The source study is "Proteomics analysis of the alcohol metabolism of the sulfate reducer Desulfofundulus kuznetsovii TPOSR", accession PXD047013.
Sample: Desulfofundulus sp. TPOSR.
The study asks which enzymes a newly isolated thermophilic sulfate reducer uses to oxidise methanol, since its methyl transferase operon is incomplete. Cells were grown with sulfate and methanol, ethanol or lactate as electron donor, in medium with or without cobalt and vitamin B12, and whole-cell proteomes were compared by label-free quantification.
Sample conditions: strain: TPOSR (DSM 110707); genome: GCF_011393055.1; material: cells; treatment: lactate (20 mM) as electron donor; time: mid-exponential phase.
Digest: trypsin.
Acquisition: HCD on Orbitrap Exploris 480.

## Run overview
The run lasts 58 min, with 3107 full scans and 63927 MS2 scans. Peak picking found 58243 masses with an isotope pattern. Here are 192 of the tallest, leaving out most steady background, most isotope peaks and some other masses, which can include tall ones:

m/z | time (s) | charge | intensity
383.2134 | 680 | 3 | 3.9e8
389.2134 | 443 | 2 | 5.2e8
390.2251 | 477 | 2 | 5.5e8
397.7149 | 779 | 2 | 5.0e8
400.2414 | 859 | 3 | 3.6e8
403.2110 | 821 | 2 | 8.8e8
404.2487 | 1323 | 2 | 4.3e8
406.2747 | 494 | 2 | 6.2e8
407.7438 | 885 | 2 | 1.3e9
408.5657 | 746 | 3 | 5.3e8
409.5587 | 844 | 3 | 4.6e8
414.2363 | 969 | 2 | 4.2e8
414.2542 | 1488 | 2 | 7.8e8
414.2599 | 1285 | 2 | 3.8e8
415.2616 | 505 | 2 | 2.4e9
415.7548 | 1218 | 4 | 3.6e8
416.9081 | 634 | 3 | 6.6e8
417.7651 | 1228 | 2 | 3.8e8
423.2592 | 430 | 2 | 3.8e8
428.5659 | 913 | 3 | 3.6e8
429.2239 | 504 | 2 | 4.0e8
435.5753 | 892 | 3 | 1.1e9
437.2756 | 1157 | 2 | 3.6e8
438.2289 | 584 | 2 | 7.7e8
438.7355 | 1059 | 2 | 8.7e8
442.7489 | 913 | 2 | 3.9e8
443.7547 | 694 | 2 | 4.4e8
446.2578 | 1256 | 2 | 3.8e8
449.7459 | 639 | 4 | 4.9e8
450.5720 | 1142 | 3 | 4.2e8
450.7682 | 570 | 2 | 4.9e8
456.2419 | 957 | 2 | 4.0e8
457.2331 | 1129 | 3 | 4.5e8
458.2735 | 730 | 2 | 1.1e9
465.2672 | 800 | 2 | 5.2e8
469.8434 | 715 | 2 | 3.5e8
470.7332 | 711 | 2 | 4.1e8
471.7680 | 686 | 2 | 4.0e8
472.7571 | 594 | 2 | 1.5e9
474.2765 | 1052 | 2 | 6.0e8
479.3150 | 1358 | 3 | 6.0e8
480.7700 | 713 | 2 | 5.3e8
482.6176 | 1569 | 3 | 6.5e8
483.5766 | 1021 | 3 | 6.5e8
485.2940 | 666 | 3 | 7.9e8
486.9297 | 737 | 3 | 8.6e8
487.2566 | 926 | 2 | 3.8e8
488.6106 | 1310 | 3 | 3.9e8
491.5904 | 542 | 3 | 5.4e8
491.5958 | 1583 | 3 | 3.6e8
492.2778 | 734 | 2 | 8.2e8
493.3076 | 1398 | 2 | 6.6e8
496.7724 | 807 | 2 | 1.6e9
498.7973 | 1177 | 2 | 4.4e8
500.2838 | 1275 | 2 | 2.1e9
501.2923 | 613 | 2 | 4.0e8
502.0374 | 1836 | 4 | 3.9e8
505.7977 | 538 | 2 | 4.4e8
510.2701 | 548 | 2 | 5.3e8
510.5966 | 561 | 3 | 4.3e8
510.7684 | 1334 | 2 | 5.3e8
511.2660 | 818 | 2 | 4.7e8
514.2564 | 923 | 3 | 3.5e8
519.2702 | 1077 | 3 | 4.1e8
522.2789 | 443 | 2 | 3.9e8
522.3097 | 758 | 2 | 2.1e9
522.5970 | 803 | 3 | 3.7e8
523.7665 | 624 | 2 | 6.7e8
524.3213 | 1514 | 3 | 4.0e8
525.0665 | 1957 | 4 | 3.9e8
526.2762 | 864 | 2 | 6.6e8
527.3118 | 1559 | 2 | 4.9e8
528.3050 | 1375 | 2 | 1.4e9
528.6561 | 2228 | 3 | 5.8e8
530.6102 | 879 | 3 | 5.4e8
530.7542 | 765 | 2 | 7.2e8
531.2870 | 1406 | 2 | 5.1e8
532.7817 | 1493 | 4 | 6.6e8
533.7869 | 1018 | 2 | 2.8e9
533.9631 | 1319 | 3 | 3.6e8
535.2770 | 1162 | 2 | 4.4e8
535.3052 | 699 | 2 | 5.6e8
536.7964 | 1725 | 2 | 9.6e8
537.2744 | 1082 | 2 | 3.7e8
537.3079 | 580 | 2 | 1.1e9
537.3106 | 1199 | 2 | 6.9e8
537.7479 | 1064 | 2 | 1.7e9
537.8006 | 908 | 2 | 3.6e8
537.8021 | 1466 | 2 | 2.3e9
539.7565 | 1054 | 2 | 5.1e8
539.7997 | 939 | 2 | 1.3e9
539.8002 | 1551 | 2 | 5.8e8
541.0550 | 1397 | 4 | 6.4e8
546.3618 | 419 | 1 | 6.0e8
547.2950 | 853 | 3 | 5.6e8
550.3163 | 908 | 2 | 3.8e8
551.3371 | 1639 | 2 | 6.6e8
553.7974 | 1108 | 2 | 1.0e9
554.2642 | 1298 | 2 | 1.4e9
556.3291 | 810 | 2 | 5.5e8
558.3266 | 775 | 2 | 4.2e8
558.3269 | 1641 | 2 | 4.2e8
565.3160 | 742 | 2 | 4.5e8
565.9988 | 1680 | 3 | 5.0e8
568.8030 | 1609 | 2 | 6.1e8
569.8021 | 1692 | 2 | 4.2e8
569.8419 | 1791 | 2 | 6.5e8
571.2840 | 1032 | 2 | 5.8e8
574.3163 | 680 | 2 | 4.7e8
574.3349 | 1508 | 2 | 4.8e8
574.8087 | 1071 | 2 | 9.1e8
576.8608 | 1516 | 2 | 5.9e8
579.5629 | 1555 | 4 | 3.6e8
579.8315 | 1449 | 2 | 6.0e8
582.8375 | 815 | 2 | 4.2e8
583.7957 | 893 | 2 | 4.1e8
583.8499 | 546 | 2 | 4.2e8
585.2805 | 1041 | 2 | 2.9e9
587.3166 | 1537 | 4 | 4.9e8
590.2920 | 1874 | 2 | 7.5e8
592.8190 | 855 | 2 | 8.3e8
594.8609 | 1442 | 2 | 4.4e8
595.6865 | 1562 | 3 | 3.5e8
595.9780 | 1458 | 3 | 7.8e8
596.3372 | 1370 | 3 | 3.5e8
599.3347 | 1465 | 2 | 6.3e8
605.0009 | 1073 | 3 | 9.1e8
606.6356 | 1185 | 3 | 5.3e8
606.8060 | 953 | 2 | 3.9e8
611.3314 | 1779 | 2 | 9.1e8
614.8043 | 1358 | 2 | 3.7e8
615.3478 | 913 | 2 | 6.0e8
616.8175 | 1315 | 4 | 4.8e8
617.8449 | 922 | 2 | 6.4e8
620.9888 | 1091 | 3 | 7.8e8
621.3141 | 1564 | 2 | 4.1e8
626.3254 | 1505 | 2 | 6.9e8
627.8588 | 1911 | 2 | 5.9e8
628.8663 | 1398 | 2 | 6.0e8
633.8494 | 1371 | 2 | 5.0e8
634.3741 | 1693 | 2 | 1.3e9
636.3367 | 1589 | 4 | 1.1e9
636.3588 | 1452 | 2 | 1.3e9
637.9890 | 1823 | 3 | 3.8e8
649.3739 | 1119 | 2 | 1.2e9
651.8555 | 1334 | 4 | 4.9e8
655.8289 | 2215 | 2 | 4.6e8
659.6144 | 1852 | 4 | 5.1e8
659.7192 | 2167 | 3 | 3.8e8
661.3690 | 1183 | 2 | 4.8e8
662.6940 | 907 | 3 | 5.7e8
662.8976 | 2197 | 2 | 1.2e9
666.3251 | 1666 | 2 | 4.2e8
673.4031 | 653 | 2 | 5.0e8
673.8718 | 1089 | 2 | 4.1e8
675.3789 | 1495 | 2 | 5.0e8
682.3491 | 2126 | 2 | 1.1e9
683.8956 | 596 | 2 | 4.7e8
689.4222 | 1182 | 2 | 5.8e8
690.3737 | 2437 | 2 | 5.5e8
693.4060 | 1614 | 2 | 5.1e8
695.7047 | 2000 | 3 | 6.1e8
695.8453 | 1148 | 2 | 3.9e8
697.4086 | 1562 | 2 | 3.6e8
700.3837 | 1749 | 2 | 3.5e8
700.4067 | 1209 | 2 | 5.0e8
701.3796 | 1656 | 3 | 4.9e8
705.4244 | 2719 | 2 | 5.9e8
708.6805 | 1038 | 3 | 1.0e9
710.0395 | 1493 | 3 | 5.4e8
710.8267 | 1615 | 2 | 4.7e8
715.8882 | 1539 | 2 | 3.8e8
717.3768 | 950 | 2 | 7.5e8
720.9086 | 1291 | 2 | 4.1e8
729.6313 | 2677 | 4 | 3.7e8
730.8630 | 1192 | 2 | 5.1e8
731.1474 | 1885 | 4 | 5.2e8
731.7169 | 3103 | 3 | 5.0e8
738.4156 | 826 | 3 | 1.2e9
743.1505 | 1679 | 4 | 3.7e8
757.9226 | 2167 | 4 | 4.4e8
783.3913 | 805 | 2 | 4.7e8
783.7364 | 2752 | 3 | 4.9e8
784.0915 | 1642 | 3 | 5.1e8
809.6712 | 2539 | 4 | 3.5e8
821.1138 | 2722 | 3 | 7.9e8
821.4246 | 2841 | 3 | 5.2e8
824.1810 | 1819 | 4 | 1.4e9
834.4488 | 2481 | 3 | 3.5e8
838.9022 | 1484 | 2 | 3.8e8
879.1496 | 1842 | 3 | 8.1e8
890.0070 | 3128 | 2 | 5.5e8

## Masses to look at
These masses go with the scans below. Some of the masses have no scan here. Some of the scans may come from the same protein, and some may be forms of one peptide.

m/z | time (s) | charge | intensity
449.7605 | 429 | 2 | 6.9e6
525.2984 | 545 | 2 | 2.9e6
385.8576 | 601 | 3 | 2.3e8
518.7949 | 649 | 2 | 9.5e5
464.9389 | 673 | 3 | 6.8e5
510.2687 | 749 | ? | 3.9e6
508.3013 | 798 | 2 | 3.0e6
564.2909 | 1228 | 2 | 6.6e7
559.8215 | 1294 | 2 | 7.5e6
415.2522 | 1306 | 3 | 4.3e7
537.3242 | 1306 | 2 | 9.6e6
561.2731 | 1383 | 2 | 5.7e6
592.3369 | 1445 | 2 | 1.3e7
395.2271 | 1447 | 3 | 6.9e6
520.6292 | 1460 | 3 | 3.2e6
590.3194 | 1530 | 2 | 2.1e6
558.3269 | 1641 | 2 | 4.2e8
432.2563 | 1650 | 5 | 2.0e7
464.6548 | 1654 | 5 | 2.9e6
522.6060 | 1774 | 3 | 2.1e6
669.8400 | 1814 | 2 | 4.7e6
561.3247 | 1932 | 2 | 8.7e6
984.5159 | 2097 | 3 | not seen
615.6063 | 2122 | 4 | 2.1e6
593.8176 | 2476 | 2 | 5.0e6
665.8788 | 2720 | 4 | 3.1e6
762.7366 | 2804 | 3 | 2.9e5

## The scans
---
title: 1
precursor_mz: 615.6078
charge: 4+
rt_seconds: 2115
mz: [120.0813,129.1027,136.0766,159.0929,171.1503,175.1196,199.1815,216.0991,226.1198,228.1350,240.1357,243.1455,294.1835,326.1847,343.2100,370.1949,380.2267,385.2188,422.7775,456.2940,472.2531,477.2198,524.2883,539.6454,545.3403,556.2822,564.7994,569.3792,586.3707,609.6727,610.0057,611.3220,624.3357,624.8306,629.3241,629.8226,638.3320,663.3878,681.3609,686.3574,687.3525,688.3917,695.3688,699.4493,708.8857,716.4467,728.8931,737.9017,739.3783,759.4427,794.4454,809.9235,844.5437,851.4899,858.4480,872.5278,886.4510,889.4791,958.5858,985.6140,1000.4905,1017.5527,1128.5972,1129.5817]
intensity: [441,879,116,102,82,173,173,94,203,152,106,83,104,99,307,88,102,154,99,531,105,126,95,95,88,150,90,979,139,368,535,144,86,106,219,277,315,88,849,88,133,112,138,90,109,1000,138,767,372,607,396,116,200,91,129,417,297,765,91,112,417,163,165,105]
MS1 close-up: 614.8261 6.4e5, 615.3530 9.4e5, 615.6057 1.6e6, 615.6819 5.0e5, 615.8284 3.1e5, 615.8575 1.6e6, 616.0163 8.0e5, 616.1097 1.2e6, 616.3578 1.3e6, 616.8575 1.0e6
Annotation:
* 294.1835 = y2
* 663.3878 = y6
* 889.4791 = y8
* 681.3609 = y12++
* 737.9017 = y13++
* 794.4454 = y14++
* 759.4427 = b7
* 380.2267 = b7++
* 872.5278 = b8
* 985.6140 = b9
* 129.1027 = y1-H2O
* 1128.5972 = y10-H2O
* 1129.5817 = y10-NH3
* 728.8931 = y13-H2O++
* 120.0813 = F immonium
* 136.0766 = Y immonium
Proposed peptides:
* LKYSPVAILLTNEKPEGALQFK - 0.90

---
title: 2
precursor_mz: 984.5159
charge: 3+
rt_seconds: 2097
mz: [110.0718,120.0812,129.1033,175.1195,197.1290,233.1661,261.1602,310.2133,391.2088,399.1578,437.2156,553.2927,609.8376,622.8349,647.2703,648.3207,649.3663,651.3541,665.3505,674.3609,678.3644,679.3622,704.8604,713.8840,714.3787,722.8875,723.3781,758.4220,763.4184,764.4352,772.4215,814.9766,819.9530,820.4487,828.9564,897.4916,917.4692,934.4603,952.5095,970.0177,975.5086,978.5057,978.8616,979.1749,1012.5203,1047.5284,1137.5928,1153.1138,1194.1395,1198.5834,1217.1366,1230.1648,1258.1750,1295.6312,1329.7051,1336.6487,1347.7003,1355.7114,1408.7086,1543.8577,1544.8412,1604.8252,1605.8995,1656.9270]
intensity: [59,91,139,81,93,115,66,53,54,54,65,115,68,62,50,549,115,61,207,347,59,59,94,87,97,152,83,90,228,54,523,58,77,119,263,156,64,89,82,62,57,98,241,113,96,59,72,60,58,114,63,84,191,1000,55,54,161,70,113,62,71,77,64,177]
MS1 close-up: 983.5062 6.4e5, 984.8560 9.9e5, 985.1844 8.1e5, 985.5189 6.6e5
Annotation:
* 175.1195 = y1
* 649.3663 = y5
* 897.4916 = y7
* 1012.5203 = y8
* 1198.5834 = y10
* 1295.6312 = y11
* 648.3207 = y11++
* 1408.7086 = y12
* 704.8604 = y12++
* 1604.8252 = y14
* 1137.5928 = y20++
* 1194.1395 = y21++
* 1258.1750 = y23++
* 437.2156 = b4
* 678.3644 = b7
* 553.2927 = b11++
* 609.8376 = b12++
* 1347.7003 = b13
* 674.3609 = b13++
* 722.8875 = b14++
* 772.4215 = b15++
* 1656.9270 = b16
* 828.9564 = b16++
* 1329.7051 = b13-H2O
* 665.3505 = b13-H2O++
* 713.8840 = b14-H2O++
* 714.3787 = b14-NH3++
* 763.4184 = b15-H2O++
* 819.9530 = b16-H2O++
* 820.4487 = b16-NH3++
* 978.5057 = precursor-H2O+++
* 197.1290 = int PV
* 310.2133 = int PVI
* 647.2703 = int PGEDTF
* 110.0718 = H immonium
* 120.0812 = F immonium
Proposed peptides:
* EIGHGALAERALEPVIPGEDTFPYTIR - 0.99

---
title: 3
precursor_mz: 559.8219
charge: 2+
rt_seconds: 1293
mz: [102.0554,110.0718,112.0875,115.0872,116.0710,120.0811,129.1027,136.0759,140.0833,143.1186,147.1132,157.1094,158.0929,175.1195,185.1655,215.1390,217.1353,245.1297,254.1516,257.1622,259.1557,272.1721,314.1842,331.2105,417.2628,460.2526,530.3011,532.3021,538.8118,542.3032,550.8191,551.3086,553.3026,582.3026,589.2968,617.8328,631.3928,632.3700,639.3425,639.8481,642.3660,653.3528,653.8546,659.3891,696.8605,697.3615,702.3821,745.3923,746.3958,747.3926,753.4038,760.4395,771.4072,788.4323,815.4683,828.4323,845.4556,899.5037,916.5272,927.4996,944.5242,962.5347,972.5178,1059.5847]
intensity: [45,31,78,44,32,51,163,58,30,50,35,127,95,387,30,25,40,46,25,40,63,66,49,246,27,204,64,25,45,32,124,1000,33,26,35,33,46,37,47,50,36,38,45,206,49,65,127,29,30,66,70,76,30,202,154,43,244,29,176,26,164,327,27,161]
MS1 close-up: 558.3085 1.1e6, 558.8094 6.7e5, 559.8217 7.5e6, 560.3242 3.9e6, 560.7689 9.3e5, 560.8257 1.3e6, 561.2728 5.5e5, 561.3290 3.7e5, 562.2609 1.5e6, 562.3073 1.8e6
Annotation:
* 175.1195 = y1
* 331.2105 = y3
* 460.2526 = y4
* 589.2968 = y5
* 702.3821 = y6
* 815.4683 = y7
* 962.5347 = y8
* 417.2628 = b3
* 659.3891 = b5
* 788.4323 = b6
* 845.4556 = b7
* 944.5242 = b8
* 157.1094 = y1-H2O
* 158.0929 = y1-NH3
* 257.1622 = y2-NH3
* 314.1842 = y3-NH3
* 642.3660 = b5-NH3
* 771.4072 = b6-NH3
* 828.4323 = b7-NH3
* 927.4996 = b8-NH3
* 631.3928 = a5
* 760.4395 = a6
* 916.5272 = a8
* 550.8191 = precursor-H2O++
* 551.3086 = precursor-NH3++
* 102.0554 = E immonium
* 112.0875 = R-NH3 immonium
* 120.0811 = F immonium
Proposed peptides:
* RFILEEGVR - 0.99

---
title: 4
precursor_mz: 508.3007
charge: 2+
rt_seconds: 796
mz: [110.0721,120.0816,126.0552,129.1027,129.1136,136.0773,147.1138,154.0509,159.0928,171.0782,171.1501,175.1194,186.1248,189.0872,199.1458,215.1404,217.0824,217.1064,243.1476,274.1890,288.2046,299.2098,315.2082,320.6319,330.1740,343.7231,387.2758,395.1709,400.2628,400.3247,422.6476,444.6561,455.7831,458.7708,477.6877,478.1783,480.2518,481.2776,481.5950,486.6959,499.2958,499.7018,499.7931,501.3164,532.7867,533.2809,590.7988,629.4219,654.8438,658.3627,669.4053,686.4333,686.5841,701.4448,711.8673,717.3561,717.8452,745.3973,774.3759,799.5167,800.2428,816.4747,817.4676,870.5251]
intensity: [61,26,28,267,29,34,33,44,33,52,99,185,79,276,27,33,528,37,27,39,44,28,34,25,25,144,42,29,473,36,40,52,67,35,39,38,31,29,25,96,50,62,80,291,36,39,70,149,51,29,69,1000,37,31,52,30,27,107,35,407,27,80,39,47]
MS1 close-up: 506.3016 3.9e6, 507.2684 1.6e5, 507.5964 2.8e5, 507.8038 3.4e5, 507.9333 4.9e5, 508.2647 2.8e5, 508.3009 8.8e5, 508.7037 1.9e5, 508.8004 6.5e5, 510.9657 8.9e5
Annotation:
* 175.1194 = y1
* 274.1890 = y2
* 387.2758 = y3
* 501.3164 = y4
* 315.2082 = y5++
* 686.4333 = y6
* 343.7231 = y6++
* 799.5167 = y7
* 400.2628 = y7++
* 217.0824 = b2
* 669.4053 = y6-NH3
* 455.7831 = y8-H2O++
* 189.0872 = a2
* 499.2958 = precursor-H2O++
* 499.7931 = precursor-NH3++
* 186.1248 = int GK
* 243.1476 = int KN
* 299.2098 = int IGK
* 129.1136 = R immonium
Proposed peptides:
* SEIGKNLVR - 0.99

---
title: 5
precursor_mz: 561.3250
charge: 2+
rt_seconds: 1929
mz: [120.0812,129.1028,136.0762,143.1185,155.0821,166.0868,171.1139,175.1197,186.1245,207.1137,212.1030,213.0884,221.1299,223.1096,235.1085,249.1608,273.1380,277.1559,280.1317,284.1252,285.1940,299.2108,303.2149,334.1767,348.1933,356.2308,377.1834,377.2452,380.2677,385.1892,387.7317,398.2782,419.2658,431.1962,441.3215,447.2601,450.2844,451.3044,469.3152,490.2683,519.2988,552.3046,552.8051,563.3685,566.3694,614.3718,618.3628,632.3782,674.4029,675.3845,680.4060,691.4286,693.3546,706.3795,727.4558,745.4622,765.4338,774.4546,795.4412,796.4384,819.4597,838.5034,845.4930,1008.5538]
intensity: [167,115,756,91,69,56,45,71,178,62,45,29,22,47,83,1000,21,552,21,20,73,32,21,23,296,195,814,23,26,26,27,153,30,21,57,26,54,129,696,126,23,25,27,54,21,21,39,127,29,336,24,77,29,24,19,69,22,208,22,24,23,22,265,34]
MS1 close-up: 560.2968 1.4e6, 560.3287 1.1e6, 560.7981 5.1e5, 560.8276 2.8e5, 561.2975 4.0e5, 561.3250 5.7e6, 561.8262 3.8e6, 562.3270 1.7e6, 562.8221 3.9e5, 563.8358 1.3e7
Annotation:
* 166.0868 = y1
* 223.1096 = y2
* 280.1317 = y3
* 377.1834 = y4
* 490.2683 = y5
* 618.3628 = y6
* 675.3845 = y7
* 774.4546 = y8
* 387.7317 = y8++
* 845.4930 = y9
* 1008.5538 = y10
* 277.1559 = b2
* 348.1933 = b3
* 447.2601 = b4
* 632.3782 = b6
* 745.4622 = b7
* 614.3718 = b6-H2O
* 727.4558 = b7-H2O
* 249.1608 = a2
* 419.2658 = a4
* 552.8051 = precursor-NH3++
* 143.1185 = int AV-CO
* 155.0821 = int PG
* 171.1139 = int AV
* 186.1245 = int GK
* 207.1137 = int YA-CO
* 212.1030 = int PGG
* 235.1085 = int YA
* 285.1940 = int VGK
* 299.2108 = int GKI
* 334.1767 = int YAV
* 356.2308 = int AVGK
* 398.2782 = int VGKI
* 120.0812 = F immonium
* 136.0762 = Y immonium
Proposed peptides:
* LYAVGKIPGGF - 0.99

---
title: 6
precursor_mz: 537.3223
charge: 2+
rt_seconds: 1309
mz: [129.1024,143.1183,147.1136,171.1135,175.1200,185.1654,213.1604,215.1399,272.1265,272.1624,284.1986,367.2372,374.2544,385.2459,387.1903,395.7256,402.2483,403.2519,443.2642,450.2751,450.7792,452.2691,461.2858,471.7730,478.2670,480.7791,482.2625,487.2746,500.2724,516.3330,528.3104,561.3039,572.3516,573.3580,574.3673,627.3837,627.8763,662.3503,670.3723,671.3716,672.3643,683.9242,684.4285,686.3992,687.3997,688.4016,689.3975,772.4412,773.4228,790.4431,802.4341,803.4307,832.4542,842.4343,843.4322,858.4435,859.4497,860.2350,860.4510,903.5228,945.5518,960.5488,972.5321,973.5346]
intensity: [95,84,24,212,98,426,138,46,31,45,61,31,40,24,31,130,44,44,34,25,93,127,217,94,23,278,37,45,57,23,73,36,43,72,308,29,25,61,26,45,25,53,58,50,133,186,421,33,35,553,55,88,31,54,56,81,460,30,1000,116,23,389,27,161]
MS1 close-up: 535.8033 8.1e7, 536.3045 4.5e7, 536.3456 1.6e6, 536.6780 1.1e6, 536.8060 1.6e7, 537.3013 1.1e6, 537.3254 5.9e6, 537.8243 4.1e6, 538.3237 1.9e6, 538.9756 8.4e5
Annotation:
* 147.1136 = y1
* 374.2544 = y3
* 461.2858 = y4
* 574.3673 = y5
* 689.3975 = y6
* 790.4431 = y7
* 395.7256 = y7++
* 903.5228 = y8
* 452.2691 = y8++
* 960.5488 = y9
* 480.7791 = y9++
* 171.1135 = b2
* 284.1986 = b3
* 385.2459 = b4
* 500.2724 = b5
* 129.1024 = y1-H2O
* 672.3643 = y6-NH3
* 772.4412 = y7-H2O
* 773.4228 = y7-NH3
* 471.7730 = y9-H2O++
* 367.2372 = b4-H2O
* 482.2625 = b5-H2O
* 143.1183 = a2
* 528.3104 = precursor-H2O++
* 215.1399 = int LT
* 272.1624 = int GLT
* 387.1903 = int GLTD
Proposed peptides:
* IGLTDISARK - 0.99

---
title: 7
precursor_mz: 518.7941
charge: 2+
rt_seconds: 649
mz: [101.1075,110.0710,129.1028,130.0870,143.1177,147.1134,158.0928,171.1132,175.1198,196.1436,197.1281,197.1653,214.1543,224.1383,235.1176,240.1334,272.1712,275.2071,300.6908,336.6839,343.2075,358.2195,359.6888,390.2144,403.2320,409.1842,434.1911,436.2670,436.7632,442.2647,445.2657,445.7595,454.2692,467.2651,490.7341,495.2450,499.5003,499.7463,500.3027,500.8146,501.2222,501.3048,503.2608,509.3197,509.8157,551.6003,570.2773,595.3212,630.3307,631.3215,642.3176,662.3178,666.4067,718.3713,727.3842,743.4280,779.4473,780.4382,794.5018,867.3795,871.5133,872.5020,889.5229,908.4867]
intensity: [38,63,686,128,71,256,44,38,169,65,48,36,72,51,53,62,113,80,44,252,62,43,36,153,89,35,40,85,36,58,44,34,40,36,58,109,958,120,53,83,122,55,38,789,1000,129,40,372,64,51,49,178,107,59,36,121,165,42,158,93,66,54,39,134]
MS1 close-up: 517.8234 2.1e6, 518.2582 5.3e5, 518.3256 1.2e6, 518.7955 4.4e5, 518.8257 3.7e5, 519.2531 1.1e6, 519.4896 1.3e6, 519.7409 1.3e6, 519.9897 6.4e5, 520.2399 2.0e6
Annotation:
* 175.1198 = y1
* 272.1712 = y2
* 595.3212 = y5
* 779.4473 = y7
* 908.4867 = y8
* 442.2647 = b4
* 158.0928 = y1-NH3
* 240.1334 = b2-H2O
* 101.1075 = a1
Proposed peptides:
* KEALPPEPR - 0.90

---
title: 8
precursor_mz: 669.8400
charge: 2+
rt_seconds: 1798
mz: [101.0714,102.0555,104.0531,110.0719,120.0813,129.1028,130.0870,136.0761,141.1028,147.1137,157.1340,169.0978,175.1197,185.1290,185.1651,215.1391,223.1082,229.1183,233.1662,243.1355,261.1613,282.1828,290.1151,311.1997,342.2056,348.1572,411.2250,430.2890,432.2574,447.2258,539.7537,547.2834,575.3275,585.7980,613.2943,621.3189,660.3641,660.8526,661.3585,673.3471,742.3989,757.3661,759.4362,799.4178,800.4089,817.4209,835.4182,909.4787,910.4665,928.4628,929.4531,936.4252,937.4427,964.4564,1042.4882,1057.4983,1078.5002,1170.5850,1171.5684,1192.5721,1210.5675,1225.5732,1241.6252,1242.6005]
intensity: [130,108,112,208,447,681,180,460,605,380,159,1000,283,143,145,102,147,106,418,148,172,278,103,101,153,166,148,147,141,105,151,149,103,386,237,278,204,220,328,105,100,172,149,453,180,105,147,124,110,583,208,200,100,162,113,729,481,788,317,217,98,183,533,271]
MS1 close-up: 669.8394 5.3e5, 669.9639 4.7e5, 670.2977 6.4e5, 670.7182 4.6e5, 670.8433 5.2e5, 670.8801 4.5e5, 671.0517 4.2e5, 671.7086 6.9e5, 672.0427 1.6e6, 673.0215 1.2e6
Annotation:
* 147.1137 = y1
* 742.3989 = y5
* 799.4178 = y6
* 928.4628 = y7
* 1057.4983 = y8
* 1170.5850 = y9
* 585.7980 = y9++
* 1241.6252 = y10
* 621.3189 = y10++
* 169.0978 = b2
* 282.1828 = b3
* 411.2250 = b4
* 1192.5721 = b10
* 129.1028 = y1-H2O
* 130.0870 = y1-NH3
* 141.1028 = a2
* 157.1340 = int AL-CO
* 185.1290 = int AL
* 215.1391 = int LE-CO
* 243.1355 = int LE
* 102.0555 = E immonium
* 120.0813 = F immonium
* 136.0761 = Y immonium
Proposed peptides:
* PALEEGERYFK - 0.99

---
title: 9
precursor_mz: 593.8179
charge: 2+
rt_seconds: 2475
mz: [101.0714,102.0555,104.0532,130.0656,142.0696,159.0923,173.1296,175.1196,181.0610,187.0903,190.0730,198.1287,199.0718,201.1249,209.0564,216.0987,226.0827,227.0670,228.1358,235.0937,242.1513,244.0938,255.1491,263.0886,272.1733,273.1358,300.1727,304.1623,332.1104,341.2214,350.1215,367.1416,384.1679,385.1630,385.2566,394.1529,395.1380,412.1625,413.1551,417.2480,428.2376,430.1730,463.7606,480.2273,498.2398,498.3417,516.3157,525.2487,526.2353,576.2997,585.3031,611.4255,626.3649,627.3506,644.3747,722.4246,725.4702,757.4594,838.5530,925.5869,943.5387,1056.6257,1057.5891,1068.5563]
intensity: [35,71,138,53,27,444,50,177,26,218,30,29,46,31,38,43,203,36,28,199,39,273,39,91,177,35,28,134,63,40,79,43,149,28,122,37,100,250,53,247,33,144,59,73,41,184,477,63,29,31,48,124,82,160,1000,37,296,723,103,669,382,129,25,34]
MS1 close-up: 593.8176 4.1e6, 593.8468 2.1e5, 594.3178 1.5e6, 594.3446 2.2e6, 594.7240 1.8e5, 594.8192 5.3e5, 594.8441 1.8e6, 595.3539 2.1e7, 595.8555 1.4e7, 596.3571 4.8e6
Annotation:
* 175.1196 = y1
* 304.1623 = y2
* 417.2480 = y3
* 516.3157 = y4
* 644.3747 = y5
* 757.4594 = y6
* 943.5387 = y7
* 1057.5891 = y8
* 244.0938 = b2
* 430.1730 = b3
* 626.3649 = y5-H2O
* 627.3506 = y5-NH3
* 463.7606 = y7-NH3++
* 226.0827 = b2-H2O
* 227.0670 = b2-NH3
* 412.1625 = b3-H2O
* 525.2487 = b4-H2O
* 526.2353 = b4-NH3
* 102.0555 = a1
* 216.0987 = a2
* 585.3031 = precursor-NH3++
* 228.1358 = int QV
* 242.1513 = int LQ
* 300.1727 = int WL
* 341.2214 = int LQV
* 101.0714 = Q immonium
* 159.0923 = W immonium
Proposed peptides:
* ENWLQVLER - 0.99

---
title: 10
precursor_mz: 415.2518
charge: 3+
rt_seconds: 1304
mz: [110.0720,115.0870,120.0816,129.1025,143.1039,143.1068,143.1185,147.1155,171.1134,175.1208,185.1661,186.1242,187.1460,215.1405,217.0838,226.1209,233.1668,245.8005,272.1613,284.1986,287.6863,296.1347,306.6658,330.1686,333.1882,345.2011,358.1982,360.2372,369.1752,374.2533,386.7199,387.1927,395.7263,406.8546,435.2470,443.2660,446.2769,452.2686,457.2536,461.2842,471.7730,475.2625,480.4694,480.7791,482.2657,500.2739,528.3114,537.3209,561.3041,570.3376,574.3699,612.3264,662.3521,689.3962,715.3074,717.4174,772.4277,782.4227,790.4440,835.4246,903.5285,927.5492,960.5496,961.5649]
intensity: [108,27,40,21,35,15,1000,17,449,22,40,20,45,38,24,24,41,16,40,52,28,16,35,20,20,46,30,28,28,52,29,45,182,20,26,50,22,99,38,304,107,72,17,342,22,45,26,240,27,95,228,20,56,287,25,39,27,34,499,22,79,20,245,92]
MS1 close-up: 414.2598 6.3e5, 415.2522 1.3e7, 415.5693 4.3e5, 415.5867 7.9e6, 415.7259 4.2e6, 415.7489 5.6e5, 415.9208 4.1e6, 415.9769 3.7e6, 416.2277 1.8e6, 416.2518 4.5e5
Against scan 6, the neutral mass is about 170.10 Da heavier. The two peak together, so the shorter may have broken off the longer in the ion source. Shared peaks include that scan's y5, y6, y7, y7++, y8, y8++, y9 and y9++.
Annotation:
* 147.1155 = y1
* 374.2533 = y3
* 461.2842 = y4
* 574.3699 = y5
* 287.6863 = y5++
* 689.3962 = y6
* 345.2011 = y6++
* 790.4440 = y7
* 395.7263 = y7++
* 903.5285 = y8
* 452.2686 = y8++
* 960.5496 = y9
* 480.7791 = y9++
* 537.3209 = y10++
* 171.1134 = b2
* 284.1986 = b3
* 129.1025 = y1-H2O
* 772.4277 = y7-H2O
* 386.7199 = y7-H2O++
* 471.7730 = y9-H2O++
* 528.3114 = y10-H2O++
* 143.1185 = a2
* 187.1460 = int LT-CO
* 215.1405 = int LT
* 217.0838 = int TD
* 272.1613 = int GLT
* 330.1686 = int LTD
Proposed peptides:
* AVIGLTDISARK - 0.99

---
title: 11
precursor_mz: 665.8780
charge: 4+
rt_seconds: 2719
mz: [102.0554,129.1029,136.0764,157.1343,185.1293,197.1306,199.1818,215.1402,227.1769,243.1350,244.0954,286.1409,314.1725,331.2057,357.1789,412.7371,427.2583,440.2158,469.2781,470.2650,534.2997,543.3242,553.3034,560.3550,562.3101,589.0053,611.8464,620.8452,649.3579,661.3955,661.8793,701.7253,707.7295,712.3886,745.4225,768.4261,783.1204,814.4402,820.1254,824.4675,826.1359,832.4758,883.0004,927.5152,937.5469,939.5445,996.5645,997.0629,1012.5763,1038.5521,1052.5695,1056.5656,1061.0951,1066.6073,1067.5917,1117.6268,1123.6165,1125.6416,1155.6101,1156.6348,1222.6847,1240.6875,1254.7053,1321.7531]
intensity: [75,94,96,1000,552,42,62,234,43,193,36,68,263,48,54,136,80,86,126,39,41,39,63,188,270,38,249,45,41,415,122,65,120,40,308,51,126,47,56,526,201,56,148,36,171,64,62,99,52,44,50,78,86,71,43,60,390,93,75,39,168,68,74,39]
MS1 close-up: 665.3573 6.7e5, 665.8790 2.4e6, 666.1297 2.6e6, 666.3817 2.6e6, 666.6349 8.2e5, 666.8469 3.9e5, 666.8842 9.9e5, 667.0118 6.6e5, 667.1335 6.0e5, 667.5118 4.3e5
Annotation:
* 560.3550 = y5
* 661.3955 = y6
* 331.2057 = y6++
* 824.4675 = y7
* 412.7371 = y7++
* 937.5469 = y8
* 469.2781 = y8++
* 1066.6073 = y9
* 1123.6165 = y10
* 562.3101 = y10++
* 1222.6847 = y11
* 611.8464 = y11++
* 1321.7531 = y12
* 768.4261 = y14++
* 832.4758 = y15++
* 883.0004 = y16++
* 589.0053 = y16+++
* 939.5445 = y17++
* 996.5645 = y18++
* 1061.0951 = y19++
* 707.7295 = y19+++
* 1117.6268 = y20++
* 745.4225 = y20+++
* 783.1204 = y21+++
* 826.1359 = y22+++
* 185.1293 = b2
* 314.1725 = b3
* 427.2583 = b4
* 1240.6875 = b11
* 620.8452 = b11++
* 543.3242 = y5-NH3
* 553.3034 = y10-H2O++
* 1052.5695 = y19-NH3++
* 157.1343 = a2
* 197.1306 = int IT-H2O
* 199.1818 = int II-CO
* 215.1402 = int IT
* 227.1769 = int II
* 243.1350 = int LE
* 244.0954 = int EN
* 286.1409 = int VGE
* 357.1789 = int IEN
* 470.2650 = int IIEN
* 102.0554 = E immonium
* 136.0764 = Y immonium
* 997.0629 = y18++ iso1
Proposed peptides:
* ALEIIENITKDVVVGEIYTGKVTR - 0.99

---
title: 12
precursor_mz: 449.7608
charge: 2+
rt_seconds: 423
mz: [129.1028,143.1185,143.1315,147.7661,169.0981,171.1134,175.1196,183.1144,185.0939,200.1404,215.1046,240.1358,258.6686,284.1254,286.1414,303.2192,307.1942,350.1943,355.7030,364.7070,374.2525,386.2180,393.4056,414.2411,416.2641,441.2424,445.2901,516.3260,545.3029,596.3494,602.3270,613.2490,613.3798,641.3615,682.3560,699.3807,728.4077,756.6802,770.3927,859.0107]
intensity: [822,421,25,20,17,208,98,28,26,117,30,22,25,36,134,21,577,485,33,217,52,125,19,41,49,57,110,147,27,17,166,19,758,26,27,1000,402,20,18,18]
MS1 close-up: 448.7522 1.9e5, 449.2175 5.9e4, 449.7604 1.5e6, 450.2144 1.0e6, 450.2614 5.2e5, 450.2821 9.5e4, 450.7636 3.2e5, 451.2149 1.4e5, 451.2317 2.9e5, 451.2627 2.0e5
Annotation:
* 175.1196 = y1
* 374.2525 = y3
* 445.2901 = y4
* 516.3260 = y5
* 258.6686 = y5++
* 613.3798 = y6
* 307.1942 = y6++
* 728.4077 = y7
* 364.7070 = y7++
* 414.2411 = y8++
* 171.1134 = b2
* 286.1414 = b3
* 596.3494 = y6-NH3
* 355.7030 = y7-H2O++
* 143.1185 = a2
* 441.2424 = precursor-NH3++
* 169.0981 = int PA
* 200.1404 = int AK
* 215.1046 = int VD
* 240.1358 = int PAA
* 284.1254 = int DPA
Proposed peptides:
* AVDPAAAKR - 0.99

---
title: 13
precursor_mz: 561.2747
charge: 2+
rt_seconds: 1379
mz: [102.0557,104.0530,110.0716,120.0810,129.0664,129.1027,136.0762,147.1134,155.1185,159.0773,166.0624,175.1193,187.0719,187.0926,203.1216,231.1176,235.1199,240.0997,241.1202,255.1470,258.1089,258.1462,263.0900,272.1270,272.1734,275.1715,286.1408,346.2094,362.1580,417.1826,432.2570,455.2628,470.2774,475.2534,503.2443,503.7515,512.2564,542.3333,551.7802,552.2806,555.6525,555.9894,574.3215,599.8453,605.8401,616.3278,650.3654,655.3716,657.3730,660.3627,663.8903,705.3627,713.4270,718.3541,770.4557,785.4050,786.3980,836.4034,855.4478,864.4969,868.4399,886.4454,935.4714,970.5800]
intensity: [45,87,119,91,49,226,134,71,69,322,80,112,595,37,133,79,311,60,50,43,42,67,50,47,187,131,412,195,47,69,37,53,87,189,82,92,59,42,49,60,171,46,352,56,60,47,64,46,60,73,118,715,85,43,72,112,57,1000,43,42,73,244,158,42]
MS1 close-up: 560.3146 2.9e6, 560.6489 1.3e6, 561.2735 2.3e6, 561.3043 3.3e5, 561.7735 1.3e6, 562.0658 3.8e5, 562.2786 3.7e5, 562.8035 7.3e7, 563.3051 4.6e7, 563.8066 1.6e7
Annotation:
* 147.1134 = y1
* 275.1715 = y3
* 346.2094 = y4
* 475.2534 = y5
* 574.3215 = y6
* 705.3627 = y7
* 836.4034 = y8
* 935.4714 = y9
* 187.0719 = b2
* 286.1408 = b3
* 417.1826 = b4
* 129.1027 = y1-H2O
* 159.0773 = a2
* 258.1462 = a3
* 129.0664 = int AG
* 203.1216 = int VM-CO
* 231.1176 = int VM
* 240.0997 = int EAG-H2O
* 258.1089 = int EAG
* 263.0900 = int MM
* 362.1580 = int VMM
* 102.0557 = E immonium
* 104.0530 = M immonium
Proposed peptides:
* DAVMMVEAGAK - 0.99

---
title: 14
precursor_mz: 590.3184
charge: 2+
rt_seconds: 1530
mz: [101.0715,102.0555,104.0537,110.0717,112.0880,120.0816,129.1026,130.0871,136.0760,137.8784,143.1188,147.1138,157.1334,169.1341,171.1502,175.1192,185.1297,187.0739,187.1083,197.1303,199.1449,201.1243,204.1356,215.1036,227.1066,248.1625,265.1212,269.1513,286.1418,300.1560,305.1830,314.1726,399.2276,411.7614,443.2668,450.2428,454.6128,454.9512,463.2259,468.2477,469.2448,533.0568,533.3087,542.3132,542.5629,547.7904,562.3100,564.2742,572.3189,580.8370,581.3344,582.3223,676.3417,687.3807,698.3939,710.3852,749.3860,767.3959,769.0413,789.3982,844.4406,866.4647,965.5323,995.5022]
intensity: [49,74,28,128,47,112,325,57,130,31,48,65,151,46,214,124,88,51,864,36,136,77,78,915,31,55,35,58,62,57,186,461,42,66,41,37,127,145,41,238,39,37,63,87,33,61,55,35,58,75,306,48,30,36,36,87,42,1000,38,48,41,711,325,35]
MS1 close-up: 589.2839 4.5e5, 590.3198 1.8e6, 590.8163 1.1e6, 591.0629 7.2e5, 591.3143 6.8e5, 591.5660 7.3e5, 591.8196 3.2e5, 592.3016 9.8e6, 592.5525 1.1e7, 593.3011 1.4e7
Annotation:
* 147.1138 = y1
* 204.1356 = y2
* 305.1830 = y3
* 468.2477 = y4
* 581.3344 = y5
* 767.3959 = y7
* 866.4647 = y8
* 965.5323 = y9
* 215.1036 = b2
* 314.1726 = b3
* 129.1026 = y1-H2O
* 130.0871 = y1-NH3
* 749.3860 = y7-H2O
* 187.1083 = a2
* 171.1502 = int VV-CO
* 187.0739 = int GE
* 199.1449 = int VV
* 265.1212 = int YT
* 286.1418 = int VGE
* 300.1560 = int GEI
* 399.2276 = int VGEI
* 102.0555 = E immonium
* 136.0760 = Y immonium
Proposed peptides:
* DVVVGEIYTGK - 0.99

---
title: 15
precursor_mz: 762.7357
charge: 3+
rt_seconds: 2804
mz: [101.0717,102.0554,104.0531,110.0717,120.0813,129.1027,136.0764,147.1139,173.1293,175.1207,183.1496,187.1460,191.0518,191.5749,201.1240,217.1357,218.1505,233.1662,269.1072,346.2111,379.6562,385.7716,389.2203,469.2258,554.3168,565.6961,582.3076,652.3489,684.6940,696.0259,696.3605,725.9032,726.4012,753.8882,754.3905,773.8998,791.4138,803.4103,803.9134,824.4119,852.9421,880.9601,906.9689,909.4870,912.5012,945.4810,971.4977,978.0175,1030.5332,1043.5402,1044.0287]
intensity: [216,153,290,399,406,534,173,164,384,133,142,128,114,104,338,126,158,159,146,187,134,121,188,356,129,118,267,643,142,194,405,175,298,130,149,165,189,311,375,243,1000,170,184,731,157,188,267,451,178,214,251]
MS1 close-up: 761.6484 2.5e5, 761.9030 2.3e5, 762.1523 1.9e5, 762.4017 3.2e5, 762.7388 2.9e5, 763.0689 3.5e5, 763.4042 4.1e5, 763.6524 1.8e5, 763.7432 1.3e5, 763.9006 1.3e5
Annotation:
* 147.1139 = y1
* 218.1505 = y2
* 346.2111 = y4
* 753.8882 = y15++
* 803.4103 = y16++
* 852.9421 = y17++
* 909.4870 = y18++
* 978.0175 = y19++
* 652.3489 = y19+++
* 1043.5402 = y20++
* 696.0259 = y20+++
* 201.1240 = b2
* 469.2258 = b4
* 582.3076 = b5
* 725.9032 = b14++
* 791.4138 = b15++
* 129.1027 = y1-H2O
* 173.1293 = a2
* 554.3168 = a5
* 269.1072 = int MH
* 102.0554 = E immonium
* 104.0531 = M immonium
* 110.0717 = H immonium
* 696.3605 = y20+++ iso1
* 726.4012 = b14++ iso1
* 754.3905 = y15++ iso1
* 803.9134 = y16++ iso1
Proposed peptides:
* SLMHLVVAGTRDAVMMVEAGAK - 0.99

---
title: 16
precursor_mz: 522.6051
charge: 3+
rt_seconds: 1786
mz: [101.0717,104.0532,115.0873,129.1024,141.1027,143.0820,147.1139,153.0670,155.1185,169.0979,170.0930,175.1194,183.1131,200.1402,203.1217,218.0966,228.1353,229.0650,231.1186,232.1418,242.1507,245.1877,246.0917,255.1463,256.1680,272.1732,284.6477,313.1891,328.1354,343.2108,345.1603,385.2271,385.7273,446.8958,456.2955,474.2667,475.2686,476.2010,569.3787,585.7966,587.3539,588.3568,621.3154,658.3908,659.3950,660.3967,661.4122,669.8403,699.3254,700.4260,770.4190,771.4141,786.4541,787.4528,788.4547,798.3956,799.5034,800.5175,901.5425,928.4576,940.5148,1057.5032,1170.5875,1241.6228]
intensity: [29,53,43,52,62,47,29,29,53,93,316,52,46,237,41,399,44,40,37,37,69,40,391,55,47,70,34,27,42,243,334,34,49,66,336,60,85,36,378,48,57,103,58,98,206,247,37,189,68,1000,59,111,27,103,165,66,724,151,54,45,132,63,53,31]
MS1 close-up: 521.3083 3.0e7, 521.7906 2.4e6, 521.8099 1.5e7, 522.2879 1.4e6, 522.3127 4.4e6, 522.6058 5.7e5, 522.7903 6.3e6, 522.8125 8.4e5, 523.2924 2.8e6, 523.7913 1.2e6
Relative to scan 8, this peptide measures about 227.13 Da heavier. The peaks in common include scan 8's y1, y7, y8, y9, y9++, y10 and y10++.
Annotation:
* 147.1139 = y1
* 928.4576 = y7
* 1057.5032 = y8
* 1170.5875 = y9
* 585.7966 = y9++
* 1241.6228 = y10
* 621.3154 = y10++
* 669.8403 = y11++
* 446.8958 = y11+++
* 228.1353 = b2
* 129.1024 = y1-H2O
* 200.1402 = a2
Proposed peptides:
* NLPALEEGERYFK - 0.90
Another precursor seems to contribute: NMVMILAPR [z=2] - y1 175.1194, b2 246.0917, y2 272.1732, y3 343.2108, b3 345.1603, y4 456.2955, b4 476.2010, y5 569.3787, y6 700.4260

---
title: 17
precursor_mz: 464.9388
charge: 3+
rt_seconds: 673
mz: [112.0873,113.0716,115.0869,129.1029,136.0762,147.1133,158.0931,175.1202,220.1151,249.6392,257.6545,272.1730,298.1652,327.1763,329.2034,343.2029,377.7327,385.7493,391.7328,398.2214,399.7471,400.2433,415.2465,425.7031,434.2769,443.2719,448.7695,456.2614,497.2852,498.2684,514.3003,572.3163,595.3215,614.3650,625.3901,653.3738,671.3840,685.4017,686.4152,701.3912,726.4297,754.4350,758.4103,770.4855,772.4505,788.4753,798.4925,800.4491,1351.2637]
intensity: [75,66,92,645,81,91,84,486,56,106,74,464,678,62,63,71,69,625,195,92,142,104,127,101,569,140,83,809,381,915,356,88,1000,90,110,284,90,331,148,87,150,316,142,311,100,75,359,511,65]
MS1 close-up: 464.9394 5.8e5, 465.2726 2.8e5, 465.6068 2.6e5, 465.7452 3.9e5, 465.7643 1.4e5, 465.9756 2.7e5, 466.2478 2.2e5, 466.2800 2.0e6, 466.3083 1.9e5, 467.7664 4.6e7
Against scan 7, the neutral mass is about 356.22 Da heavier. Shared peaks include scan 7's y1, y2 and y5. Moved by the same mass: scan 7's b4 to 798.4925 (b7 here).
Annotation:
* 175.1202 = y1
* 272.1730 = y2
* 498.2684 = y4
* 249.6392 = y4++
* 595.3215 = y5
* 298.1652 = y5++
* 614.3650 = b5
* 685.4017 = b6
* 343.2029 = b6++
* 798.4925 = b7
* 399.7471 = b7++
* 158.0931 = y1-NH3
* 112.0873 = R-NH3 immonium
Proposed peptides:
* LSRKEALPPEPR - 0.99

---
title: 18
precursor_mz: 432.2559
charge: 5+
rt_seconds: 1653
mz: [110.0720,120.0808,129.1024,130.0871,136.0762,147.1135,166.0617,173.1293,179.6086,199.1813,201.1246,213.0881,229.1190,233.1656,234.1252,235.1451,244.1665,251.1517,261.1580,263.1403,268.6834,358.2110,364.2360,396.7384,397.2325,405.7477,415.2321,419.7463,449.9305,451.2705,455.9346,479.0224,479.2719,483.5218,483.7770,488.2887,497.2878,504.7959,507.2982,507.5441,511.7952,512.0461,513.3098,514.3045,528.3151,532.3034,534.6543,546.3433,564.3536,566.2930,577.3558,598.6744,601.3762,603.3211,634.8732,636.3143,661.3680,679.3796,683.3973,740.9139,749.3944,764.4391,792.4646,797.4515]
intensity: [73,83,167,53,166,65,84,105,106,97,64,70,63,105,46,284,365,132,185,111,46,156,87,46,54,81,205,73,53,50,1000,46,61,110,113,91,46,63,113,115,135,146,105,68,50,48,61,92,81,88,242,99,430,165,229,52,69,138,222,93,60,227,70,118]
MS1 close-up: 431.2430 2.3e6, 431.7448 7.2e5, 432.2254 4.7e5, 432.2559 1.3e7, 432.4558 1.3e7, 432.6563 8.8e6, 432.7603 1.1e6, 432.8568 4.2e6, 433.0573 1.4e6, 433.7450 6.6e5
Annotation:
* 147.1135 = y1
* 261.1580 = y3
* 358.2110 = y4
* 179.6086 = y4++
* 415.2321 = y5
* 528.3151 = y6
* 513.3098 = y10++
* 577.3558 = y11++
* 634.8732 = y12++
* 683.3973 = y13++
* 455.9346 = y13+++
* 740.9139 = y14++
* 797.4515 = y15++
* 598.6744 = y17+++
* 364.2360 = b3
* 564.3536 = b5
* 792.4646 = b7
* 396.7384 = b7++
* 129.1024 = y1-H2O
* 130.0871 = y1-NH3
* 504.7959 = y10-NH3++
* 546.3433 = b5-H2O
* 199.1813 = a2
* 173.1293 = int TV-CO
* 201.1246 = int TV
* 213.0881 = int DP
* 229.1190 = int ID
* 251.1517 = int IH
* 451.2705 = int IHTV
* 110.0720 = H immonium
Proposed peptides:
* IIHTVIDPDKIREVIGPGGK - 0.70
* ILHTVIDPDKIREVIGPGGK - 0.30

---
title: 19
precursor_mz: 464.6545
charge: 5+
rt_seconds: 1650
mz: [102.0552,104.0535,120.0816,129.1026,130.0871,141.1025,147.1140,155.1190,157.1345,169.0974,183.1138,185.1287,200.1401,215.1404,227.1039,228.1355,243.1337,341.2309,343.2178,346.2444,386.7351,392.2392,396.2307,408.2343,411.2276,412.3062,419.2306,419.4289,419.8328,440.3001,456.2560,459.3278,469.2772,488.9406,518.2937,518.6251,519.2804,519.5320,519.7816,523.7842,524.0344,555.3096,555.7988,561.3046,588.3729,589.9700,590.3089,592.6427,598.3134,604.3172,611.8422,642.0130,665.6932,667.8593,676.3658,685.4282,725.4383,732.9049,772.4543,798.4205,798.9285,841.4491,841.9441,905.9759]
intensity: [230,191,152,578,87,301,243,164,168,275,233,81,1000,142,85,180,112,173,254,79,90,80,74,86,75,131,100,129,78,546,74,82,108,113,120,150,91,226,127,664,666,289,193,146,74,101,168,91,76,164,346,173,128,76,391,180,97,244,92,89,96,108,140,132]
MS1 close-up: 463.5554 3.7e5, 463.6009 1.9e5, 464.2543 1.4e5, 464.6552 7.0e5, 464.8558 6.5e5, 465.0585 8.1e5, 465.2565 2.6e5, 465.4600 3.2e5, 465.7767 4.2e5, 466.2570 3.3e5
Annotation:
* 147.1140 = y1
* 346.2444 = y3
* 459.3278 = y4
* 588.3729 = y5
* 685.4282 = y6
* 343.2178 = y6++
* 772.4543 = y7
* 386.7351 = y7++
* 518.2937 = y13+++
* 841.4491 = y14++
* 561.3046 = y14+++
* 905.9759 = y15++
* 604.3172 = y15+++
* 642.0130 = y16+++
* 665.6932 = y17+++
* 419.2306 = y18^5
* 228.1355 = b2
* 396.2307 = b4
* 129.1026 = y1-H2O
* 130.0871 = y1-NH3
* 200.1401 = a2
* 411.2276 = int PALE
* 102.0552 = E immonium
* 120.0816 = F immonium
* 419.4289 = y18^5 iso1
* 518.6251 = y13+++ iso1
* 841.9441 = y14++ iso1
Proposed peptides:
* NLPALEEGERYFKSPEIAKK - 0.99

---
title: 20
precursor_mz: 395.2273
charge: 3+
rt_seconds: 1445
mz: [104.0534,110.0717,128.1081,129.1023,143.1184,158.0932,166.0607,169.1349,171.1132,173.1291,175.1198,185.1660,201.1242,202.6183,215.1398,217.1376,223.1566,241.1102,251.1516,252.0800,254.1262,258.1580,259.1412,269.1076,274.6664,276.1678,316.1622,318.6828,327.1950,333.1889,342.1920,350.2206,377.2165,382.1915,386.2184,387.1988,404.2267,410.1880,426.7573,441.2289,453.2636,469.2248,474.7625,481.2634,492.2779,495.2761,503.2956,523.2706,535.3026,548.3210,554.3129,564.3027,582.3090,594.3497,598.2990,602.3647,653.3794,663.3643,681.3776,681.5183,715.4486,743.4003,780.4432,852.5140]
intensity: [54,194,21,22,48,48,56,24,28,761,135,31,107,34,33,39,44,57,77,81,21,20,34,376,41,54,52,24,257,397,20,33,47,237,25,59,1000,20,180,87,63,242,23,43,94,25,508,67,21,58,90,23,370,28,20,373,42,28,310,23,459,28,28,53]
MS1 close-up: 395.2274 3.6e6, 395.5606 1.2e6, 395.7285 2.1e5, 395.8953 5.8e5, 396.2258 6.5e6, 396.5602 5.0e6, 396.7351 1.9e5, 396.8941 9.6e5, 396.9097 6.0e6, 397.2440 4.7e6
Against scan 15, the neutral mass is about 1102.53 Da lighter. Recurring here: that scan's b2, b4 and b5. Moved by the same mass, divided by the ion's charge: scan 15's y19++ to 426.7573 (y8++ here), y20++ to 492.2779 (y9++ here).
Annotation:
* 175.1198 = y1
* 276.1678 = y2
* 333.1889 = y3
* 404.2267 = y4
* 202.6183 = y4++
* 503.2956 = y5
* 602.3647 = y6
* 715.4486 = y7
* 852.5140 = y8
* 426.7573 = y8++
* 492.2779 = y9++
* 201.1242 = b2
* 469.2248 = b4
* 582.3090 = b5
* 681.3776 = b6
* 780.4432 = b7
* 158.0932 = y1-NH3
* 258.1580 = y2-H2O
* 259.1412 = y2-NH3
* 316.1622 = y3-NH3
* 386.2184 = y4-H2O
* 387.1988 = y4-NH3
* 564.3027 = b5-H2O
* 663.3643 = b6-H2O
* 173.1291 = a2
* 441.2289 = a4
* 554.3129 = a5
* 653.3794 = a6
* 143.1184 = int VA-CO
* 171.1132 = int VA
* 223.1566 = int HL-CO
* 251.1516 = int HL
* 269.1076 = int MH
* 350.2206 = int HLV
* 382.1915 = int LMH
* 481.2634 = int MHLV
* 495.2761 = int LMHL
* 104.0534 = M immonium
* 110.0717 = H immonium
Proposed peptides:
* SLMHLVVAGTR - 0.99

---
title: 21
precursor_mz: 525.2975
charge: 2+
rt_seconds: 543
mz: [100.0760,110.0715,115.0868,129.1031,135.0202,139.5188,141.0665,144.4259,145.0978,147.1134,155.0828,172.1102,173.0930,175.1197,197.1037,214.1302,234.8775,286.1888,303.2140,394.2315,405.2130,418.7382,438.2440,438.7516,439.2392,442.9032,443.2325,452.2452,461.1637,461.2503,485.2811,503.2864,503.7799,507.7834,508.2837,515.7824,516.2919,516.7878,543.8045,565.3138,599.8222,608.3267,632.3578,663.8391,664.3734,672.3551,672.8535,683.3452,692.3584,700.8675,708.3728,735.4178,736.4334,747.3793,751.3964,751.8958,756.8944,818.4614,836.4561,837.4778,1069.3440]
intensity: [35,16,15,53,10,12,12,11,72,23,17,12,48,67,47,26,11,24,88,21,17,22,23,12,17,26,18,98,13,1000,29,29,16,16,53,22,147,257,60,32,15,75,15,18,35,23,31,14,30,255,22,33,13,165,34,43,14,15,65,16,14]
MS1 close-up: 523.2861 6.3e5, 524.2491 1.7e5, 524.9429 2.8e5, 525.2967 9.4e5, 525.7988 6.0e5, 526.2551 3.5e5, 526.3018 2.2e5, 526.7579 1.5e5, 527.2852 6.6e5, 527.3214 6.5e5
Annotation:
* 147.1134 = y1
* 303.2140 = y2
* 565.3138 = y4
* 664.3734 = y5
* 735.4178 = y6
* 836.4561 = y7
* 418.7382 = y7++
* 214.1302 = b2
* 485.2811 = b5
* 632.3578 = b6
* 747.3793 = b7
* 452.2452 = b8++
* 129.1031 = y1-H2O
* 286.1888 = y2-NH3
* 818.4614 = y7-H2O
* 197.1037 = b2-NH3
* 443.2325 = b8-H2O++
* 516.2919 = precursor-H2O++
* 516.7878 = precursor-NH3++
Proposed peptides:
* GRTAVFDRK - 0.99

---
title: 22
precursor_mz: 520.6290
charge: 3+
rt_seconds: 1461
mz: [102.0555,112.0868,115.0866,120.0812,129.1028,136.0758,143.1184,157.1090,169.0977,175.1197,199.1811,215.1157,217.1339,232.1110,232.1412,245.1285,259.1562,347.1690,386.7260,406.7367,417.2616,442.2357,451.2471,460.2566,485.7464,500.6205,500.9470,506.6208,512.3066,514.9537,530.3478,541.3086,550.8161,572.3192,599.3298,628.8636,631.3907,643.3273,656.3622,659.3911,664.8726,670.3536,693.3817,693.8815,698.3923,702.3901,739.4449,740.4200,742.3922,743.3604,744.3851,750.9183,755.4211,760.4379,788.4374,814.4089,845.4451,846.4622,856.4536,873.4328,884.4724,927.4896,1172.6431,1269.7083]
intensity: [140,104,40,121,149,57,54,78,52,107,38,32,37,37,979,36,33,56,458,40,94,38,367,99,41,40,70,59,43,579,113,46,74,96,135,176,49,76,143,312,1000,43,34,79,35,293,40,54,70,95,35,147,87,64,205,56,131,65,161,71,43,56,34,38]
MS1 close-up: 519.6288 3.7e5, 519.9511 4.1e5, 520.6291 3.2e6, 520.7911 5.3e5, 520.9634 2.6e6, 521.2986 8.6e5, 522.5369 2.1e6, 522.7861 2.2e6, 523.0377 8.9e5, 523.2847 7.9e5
Relative to scan 3, the neutral mass is about 441.24 Da heavier. Shared peaks include scan 3's b3, b5, b6, b7 and y1.
Annotation:
* 175.1197 = y1
* 232.1412 = y2
* 347.1690 = y3
* 460.2566 = y4
* 386.7260 = y7++
* 451.2471 = y8++
* 572.3192 = y10++
* 702.3901 = y12++
* 417.2616 = b3
* 530.3478 = b4
* 659.3911 = b5
* 788.4374 = b6
* 845.4451 = b7
* 550.8161 = b9++
* 664.8726 = b11++
* 693.3817 = b12++
* 157.1090 = y1-H2O
* 215.1157 = y2-NH3
* 599.3298 = y5-NH3
* 698.3923 = y6-NH3
* 755.4211 = y7-NH3
* 884.4724 = y8-NH3
* 693.8815 = y12-NH3++
* 927.4896 = b8-NH3
* 656.3622 = b11-NH3++
* 631.3907 = a5
* 760.4379 = a6
* 514.9537 = precursor-NH3+++
* 102.0555 = E immonium
* 112.0868 = R-NH3 immonium
* 120.0812 = F immonium
Proposed peptides:
* RFILEEGVRIDGR - 0.99

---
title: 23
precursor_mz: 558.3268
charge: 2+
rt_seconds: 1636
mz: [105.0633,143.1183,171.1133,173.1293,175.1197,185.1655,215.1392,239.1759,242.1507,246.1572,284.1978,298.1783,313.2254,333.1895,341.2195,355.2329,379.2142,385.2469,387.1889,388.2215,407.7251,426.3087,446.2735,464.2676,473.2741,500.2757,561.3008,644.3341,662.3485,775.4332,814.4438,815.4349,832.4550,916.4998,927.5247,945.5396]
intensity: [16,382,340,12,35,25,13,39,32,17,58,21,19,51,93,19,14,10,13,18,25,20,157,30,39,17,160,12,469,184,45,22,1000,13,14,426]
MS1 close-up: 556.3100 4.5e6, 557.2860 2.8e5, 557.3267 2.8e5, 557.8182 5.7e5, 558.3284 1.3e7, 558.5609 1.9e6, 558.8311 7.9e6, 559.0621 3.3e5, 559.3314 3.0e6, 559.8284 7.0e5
Compared with scan 10, this peptide measures about 128.09 Da lighter. Shared peaks include that scan's b2 and b3. Shifted by that mass: that scan's y3 to 246.1572 (y2 here), y4 to 333.1895 (y3 here), y5 to 446.2735 (y4 here), y6 to 561.3008 (y5 here), y7 to 662.3485 (y6 here).
Annotation:
* 175.1197 = y1
* 246.1572 = y2
* 333.1895 = y3
* 446.2735 = y4
* 561.3008 = y5
* 662.3485 = y6
* 775.4332 = y7
* 388.2215 = y7++
* 832.4550 = y8
* 945.5396 = y9
* 473.2741 = y9++
* 171.1133 = b2
* 284.1978 = b3
* 341.2195 = b4
* 644.3341 = y6-H2O
* 379.2142 = y7-H2O++
* 814.4438 = y8-H2O
* 815.4349 = y8-NH3
* 407.7251 = y8-H2O++
* 927.5247 = y9-H2O
* 464.2676 = y9-H2O++
* 143.1183 = a2
* 313.2254 = a4
* 215.1392 = int LT
* 385.2469 = int IGLT
* 387.1889 = int GLTD
Proposed peptides:
* AVIGLTDISAR - 0.99

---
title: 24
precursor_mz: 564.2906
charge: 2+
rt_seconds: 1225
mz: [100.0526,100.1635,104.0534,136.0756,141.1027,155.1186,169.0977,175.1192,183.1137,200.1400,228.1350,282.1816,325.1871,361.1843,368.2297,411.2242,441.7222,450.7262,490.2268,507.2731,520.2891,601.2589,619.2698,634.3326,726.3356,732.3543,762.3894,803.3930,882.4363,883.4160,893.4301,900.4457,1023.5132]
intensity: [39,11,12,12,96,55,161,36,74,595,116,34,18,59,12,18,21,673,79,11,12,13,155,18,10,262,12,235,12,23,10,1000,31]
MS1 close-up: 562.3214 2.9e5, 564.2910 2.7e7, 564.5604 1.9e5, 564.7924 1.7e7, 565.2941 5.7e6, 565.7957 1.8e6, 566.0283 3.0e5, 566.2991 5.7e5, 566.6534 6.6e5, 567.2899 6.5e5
Against scan 16, the neutral mass is about 438.23 Da lighter. Recurring here: that scan's b2. Shifted by that mass, divided by the ion's charge: that scan's y7 to 490.2268 (y4 here), y8 to 619.2698 (y5 here), y9 to 732.3543 (y6 here), y10 to 803.3930 (y7 here), y11++ to 450.7262 (y8++ here).
Annotation:
* 175.1192 = y1
* 361.1843 = y3
* 490.2268 = y4
* 619.2698 = y5
* 732.3543 = y6
* 803.3930 = y7
* 900.4457 = y8
* 450.7262 = y8++
* 507.2731 = y9++
* 228.1350 = b2
* 325.1871 = b3
* 601.2589 = y5-H2O
* 882.4363 = y8-H2O
* 883.4160 = y8-NH3
* 441.7222 = y8-H2O++
* 200.1400 = a2
* 141.1027 = int PA-CO
* 169.0977 = int PA
* 282.1816 = int LPA
* 411.2242 = int PALE
Proposed peptides:
* NLPALEEGER - 0.99

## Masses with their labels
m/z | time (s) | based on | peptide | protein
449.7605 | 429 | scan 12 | AVDPAAAKR | pnp
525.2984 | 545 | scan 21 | GRTAVFDRK | Uncharacterized conserved protein, DUF169 family (A0A1M6IIP1)
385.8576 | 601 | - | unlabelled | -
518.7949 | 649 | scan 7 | KEALPPEPR | pnp
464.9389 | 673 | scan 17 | LSRKEALPPEPR | pnp
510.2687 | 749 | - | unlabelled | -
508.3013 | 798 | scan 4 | SEIGKNLVR | Uncharacterized conserved protein, DUF169 family (A0A1M6IIP1)
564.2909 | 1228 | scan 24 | NLPALEEGER | Uncharacterized conserved protein, DUF169 family (A0A1M6IIP1)
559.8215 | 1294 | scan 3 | RFILEEGVR | pnp
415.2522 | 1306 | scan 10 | AVIGLTDISARK | Uncharacterized conserved protein, DUF169 family (A0A1M6IIP1)
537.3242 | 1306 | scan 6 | IGLTDISARK | Uncharacterized conserved protein, DUF169 family (A0A1M6IIP1)
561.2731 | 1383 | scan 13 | DAVMMVEAGAK | pnp
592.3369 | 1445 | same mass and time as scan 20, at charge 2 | SLMHLVVAGTR | pnp
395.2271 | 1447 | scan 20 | SLMHLVVAGTR | pnp
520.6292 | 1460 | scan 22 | RFILEEGVRIDGR | pnp
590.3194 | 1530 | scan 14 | DVVVGEIYTGK | pnp
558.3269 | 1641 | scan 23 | AVIGLTDISAR | Uncharacterized conserved protein, DUF169 family (A0A1M6IIP1)
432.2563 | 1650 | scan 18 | IIHTVIDPDKIREVIGPGGK (I or L uncertain) | pnp
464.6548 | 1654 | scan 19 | NLPALEEGERYFKSPEIAKK | Uncharacterized conserved protein, DUF169 family (A0A1M6IIP1)
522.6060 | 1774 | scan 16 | NLPALEEGERYFK | Uncharacterized conserved protein, DUF169 family (A0A1M6IIP1)
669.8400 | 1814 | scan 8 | PALEEGERYFK | Uncharacterized conserved protein, DUF169 family (A0A1M6IIP1)
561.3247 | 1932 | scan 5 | LYAVGKIPGGF | pnp
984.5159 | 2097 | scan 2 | EIGHGALAERALEPVIPGEDTFPYTIR | pnp
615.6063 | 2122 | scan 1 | LKYSPVAILLTNEKPEGALQFK | Uncharacterized conserved protein, DUF169 family (A0A1M6IIP1)
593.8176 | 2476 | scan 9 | ENWLQVLER | Uncharacterized conserved protein, DUF169 family (A0A1M6IIP1)
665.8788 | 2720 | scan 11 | ALEIIENITKDVVVGEIYTGKVTR | pnp
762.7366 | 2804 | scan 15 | SLMHLVVAGTRDAVMMVEAGAK | pnp

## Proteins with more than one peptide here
- Scans 1, 4, 6, 8, 9, 10, 16, 19, 21, 23 and 24: 11 peptides of Uncharacterized conserved protein, DUF169 family (SAMN02745219_02339, A0A1M6IIP1, Desulfofundulus thermosubterraneus). These scans cover residues 11-32, 49-57, 95-123, 207-218 and 249-257 of its 264 residues.
- Scans 2, 3, 5, 7, 11, 12, 13, 14, 15, 17, 18, 20 and 22: 13 peptides of Polyribonucleotide nucleotidyltransferase (pnp, A0A1M6B5I4, Desulfofundulus thermosubterraneus). These scans cover residues 69-79, 175-196, 318-330, 411-437, 566-585, 610-642 and 704-715 of its 731 residues.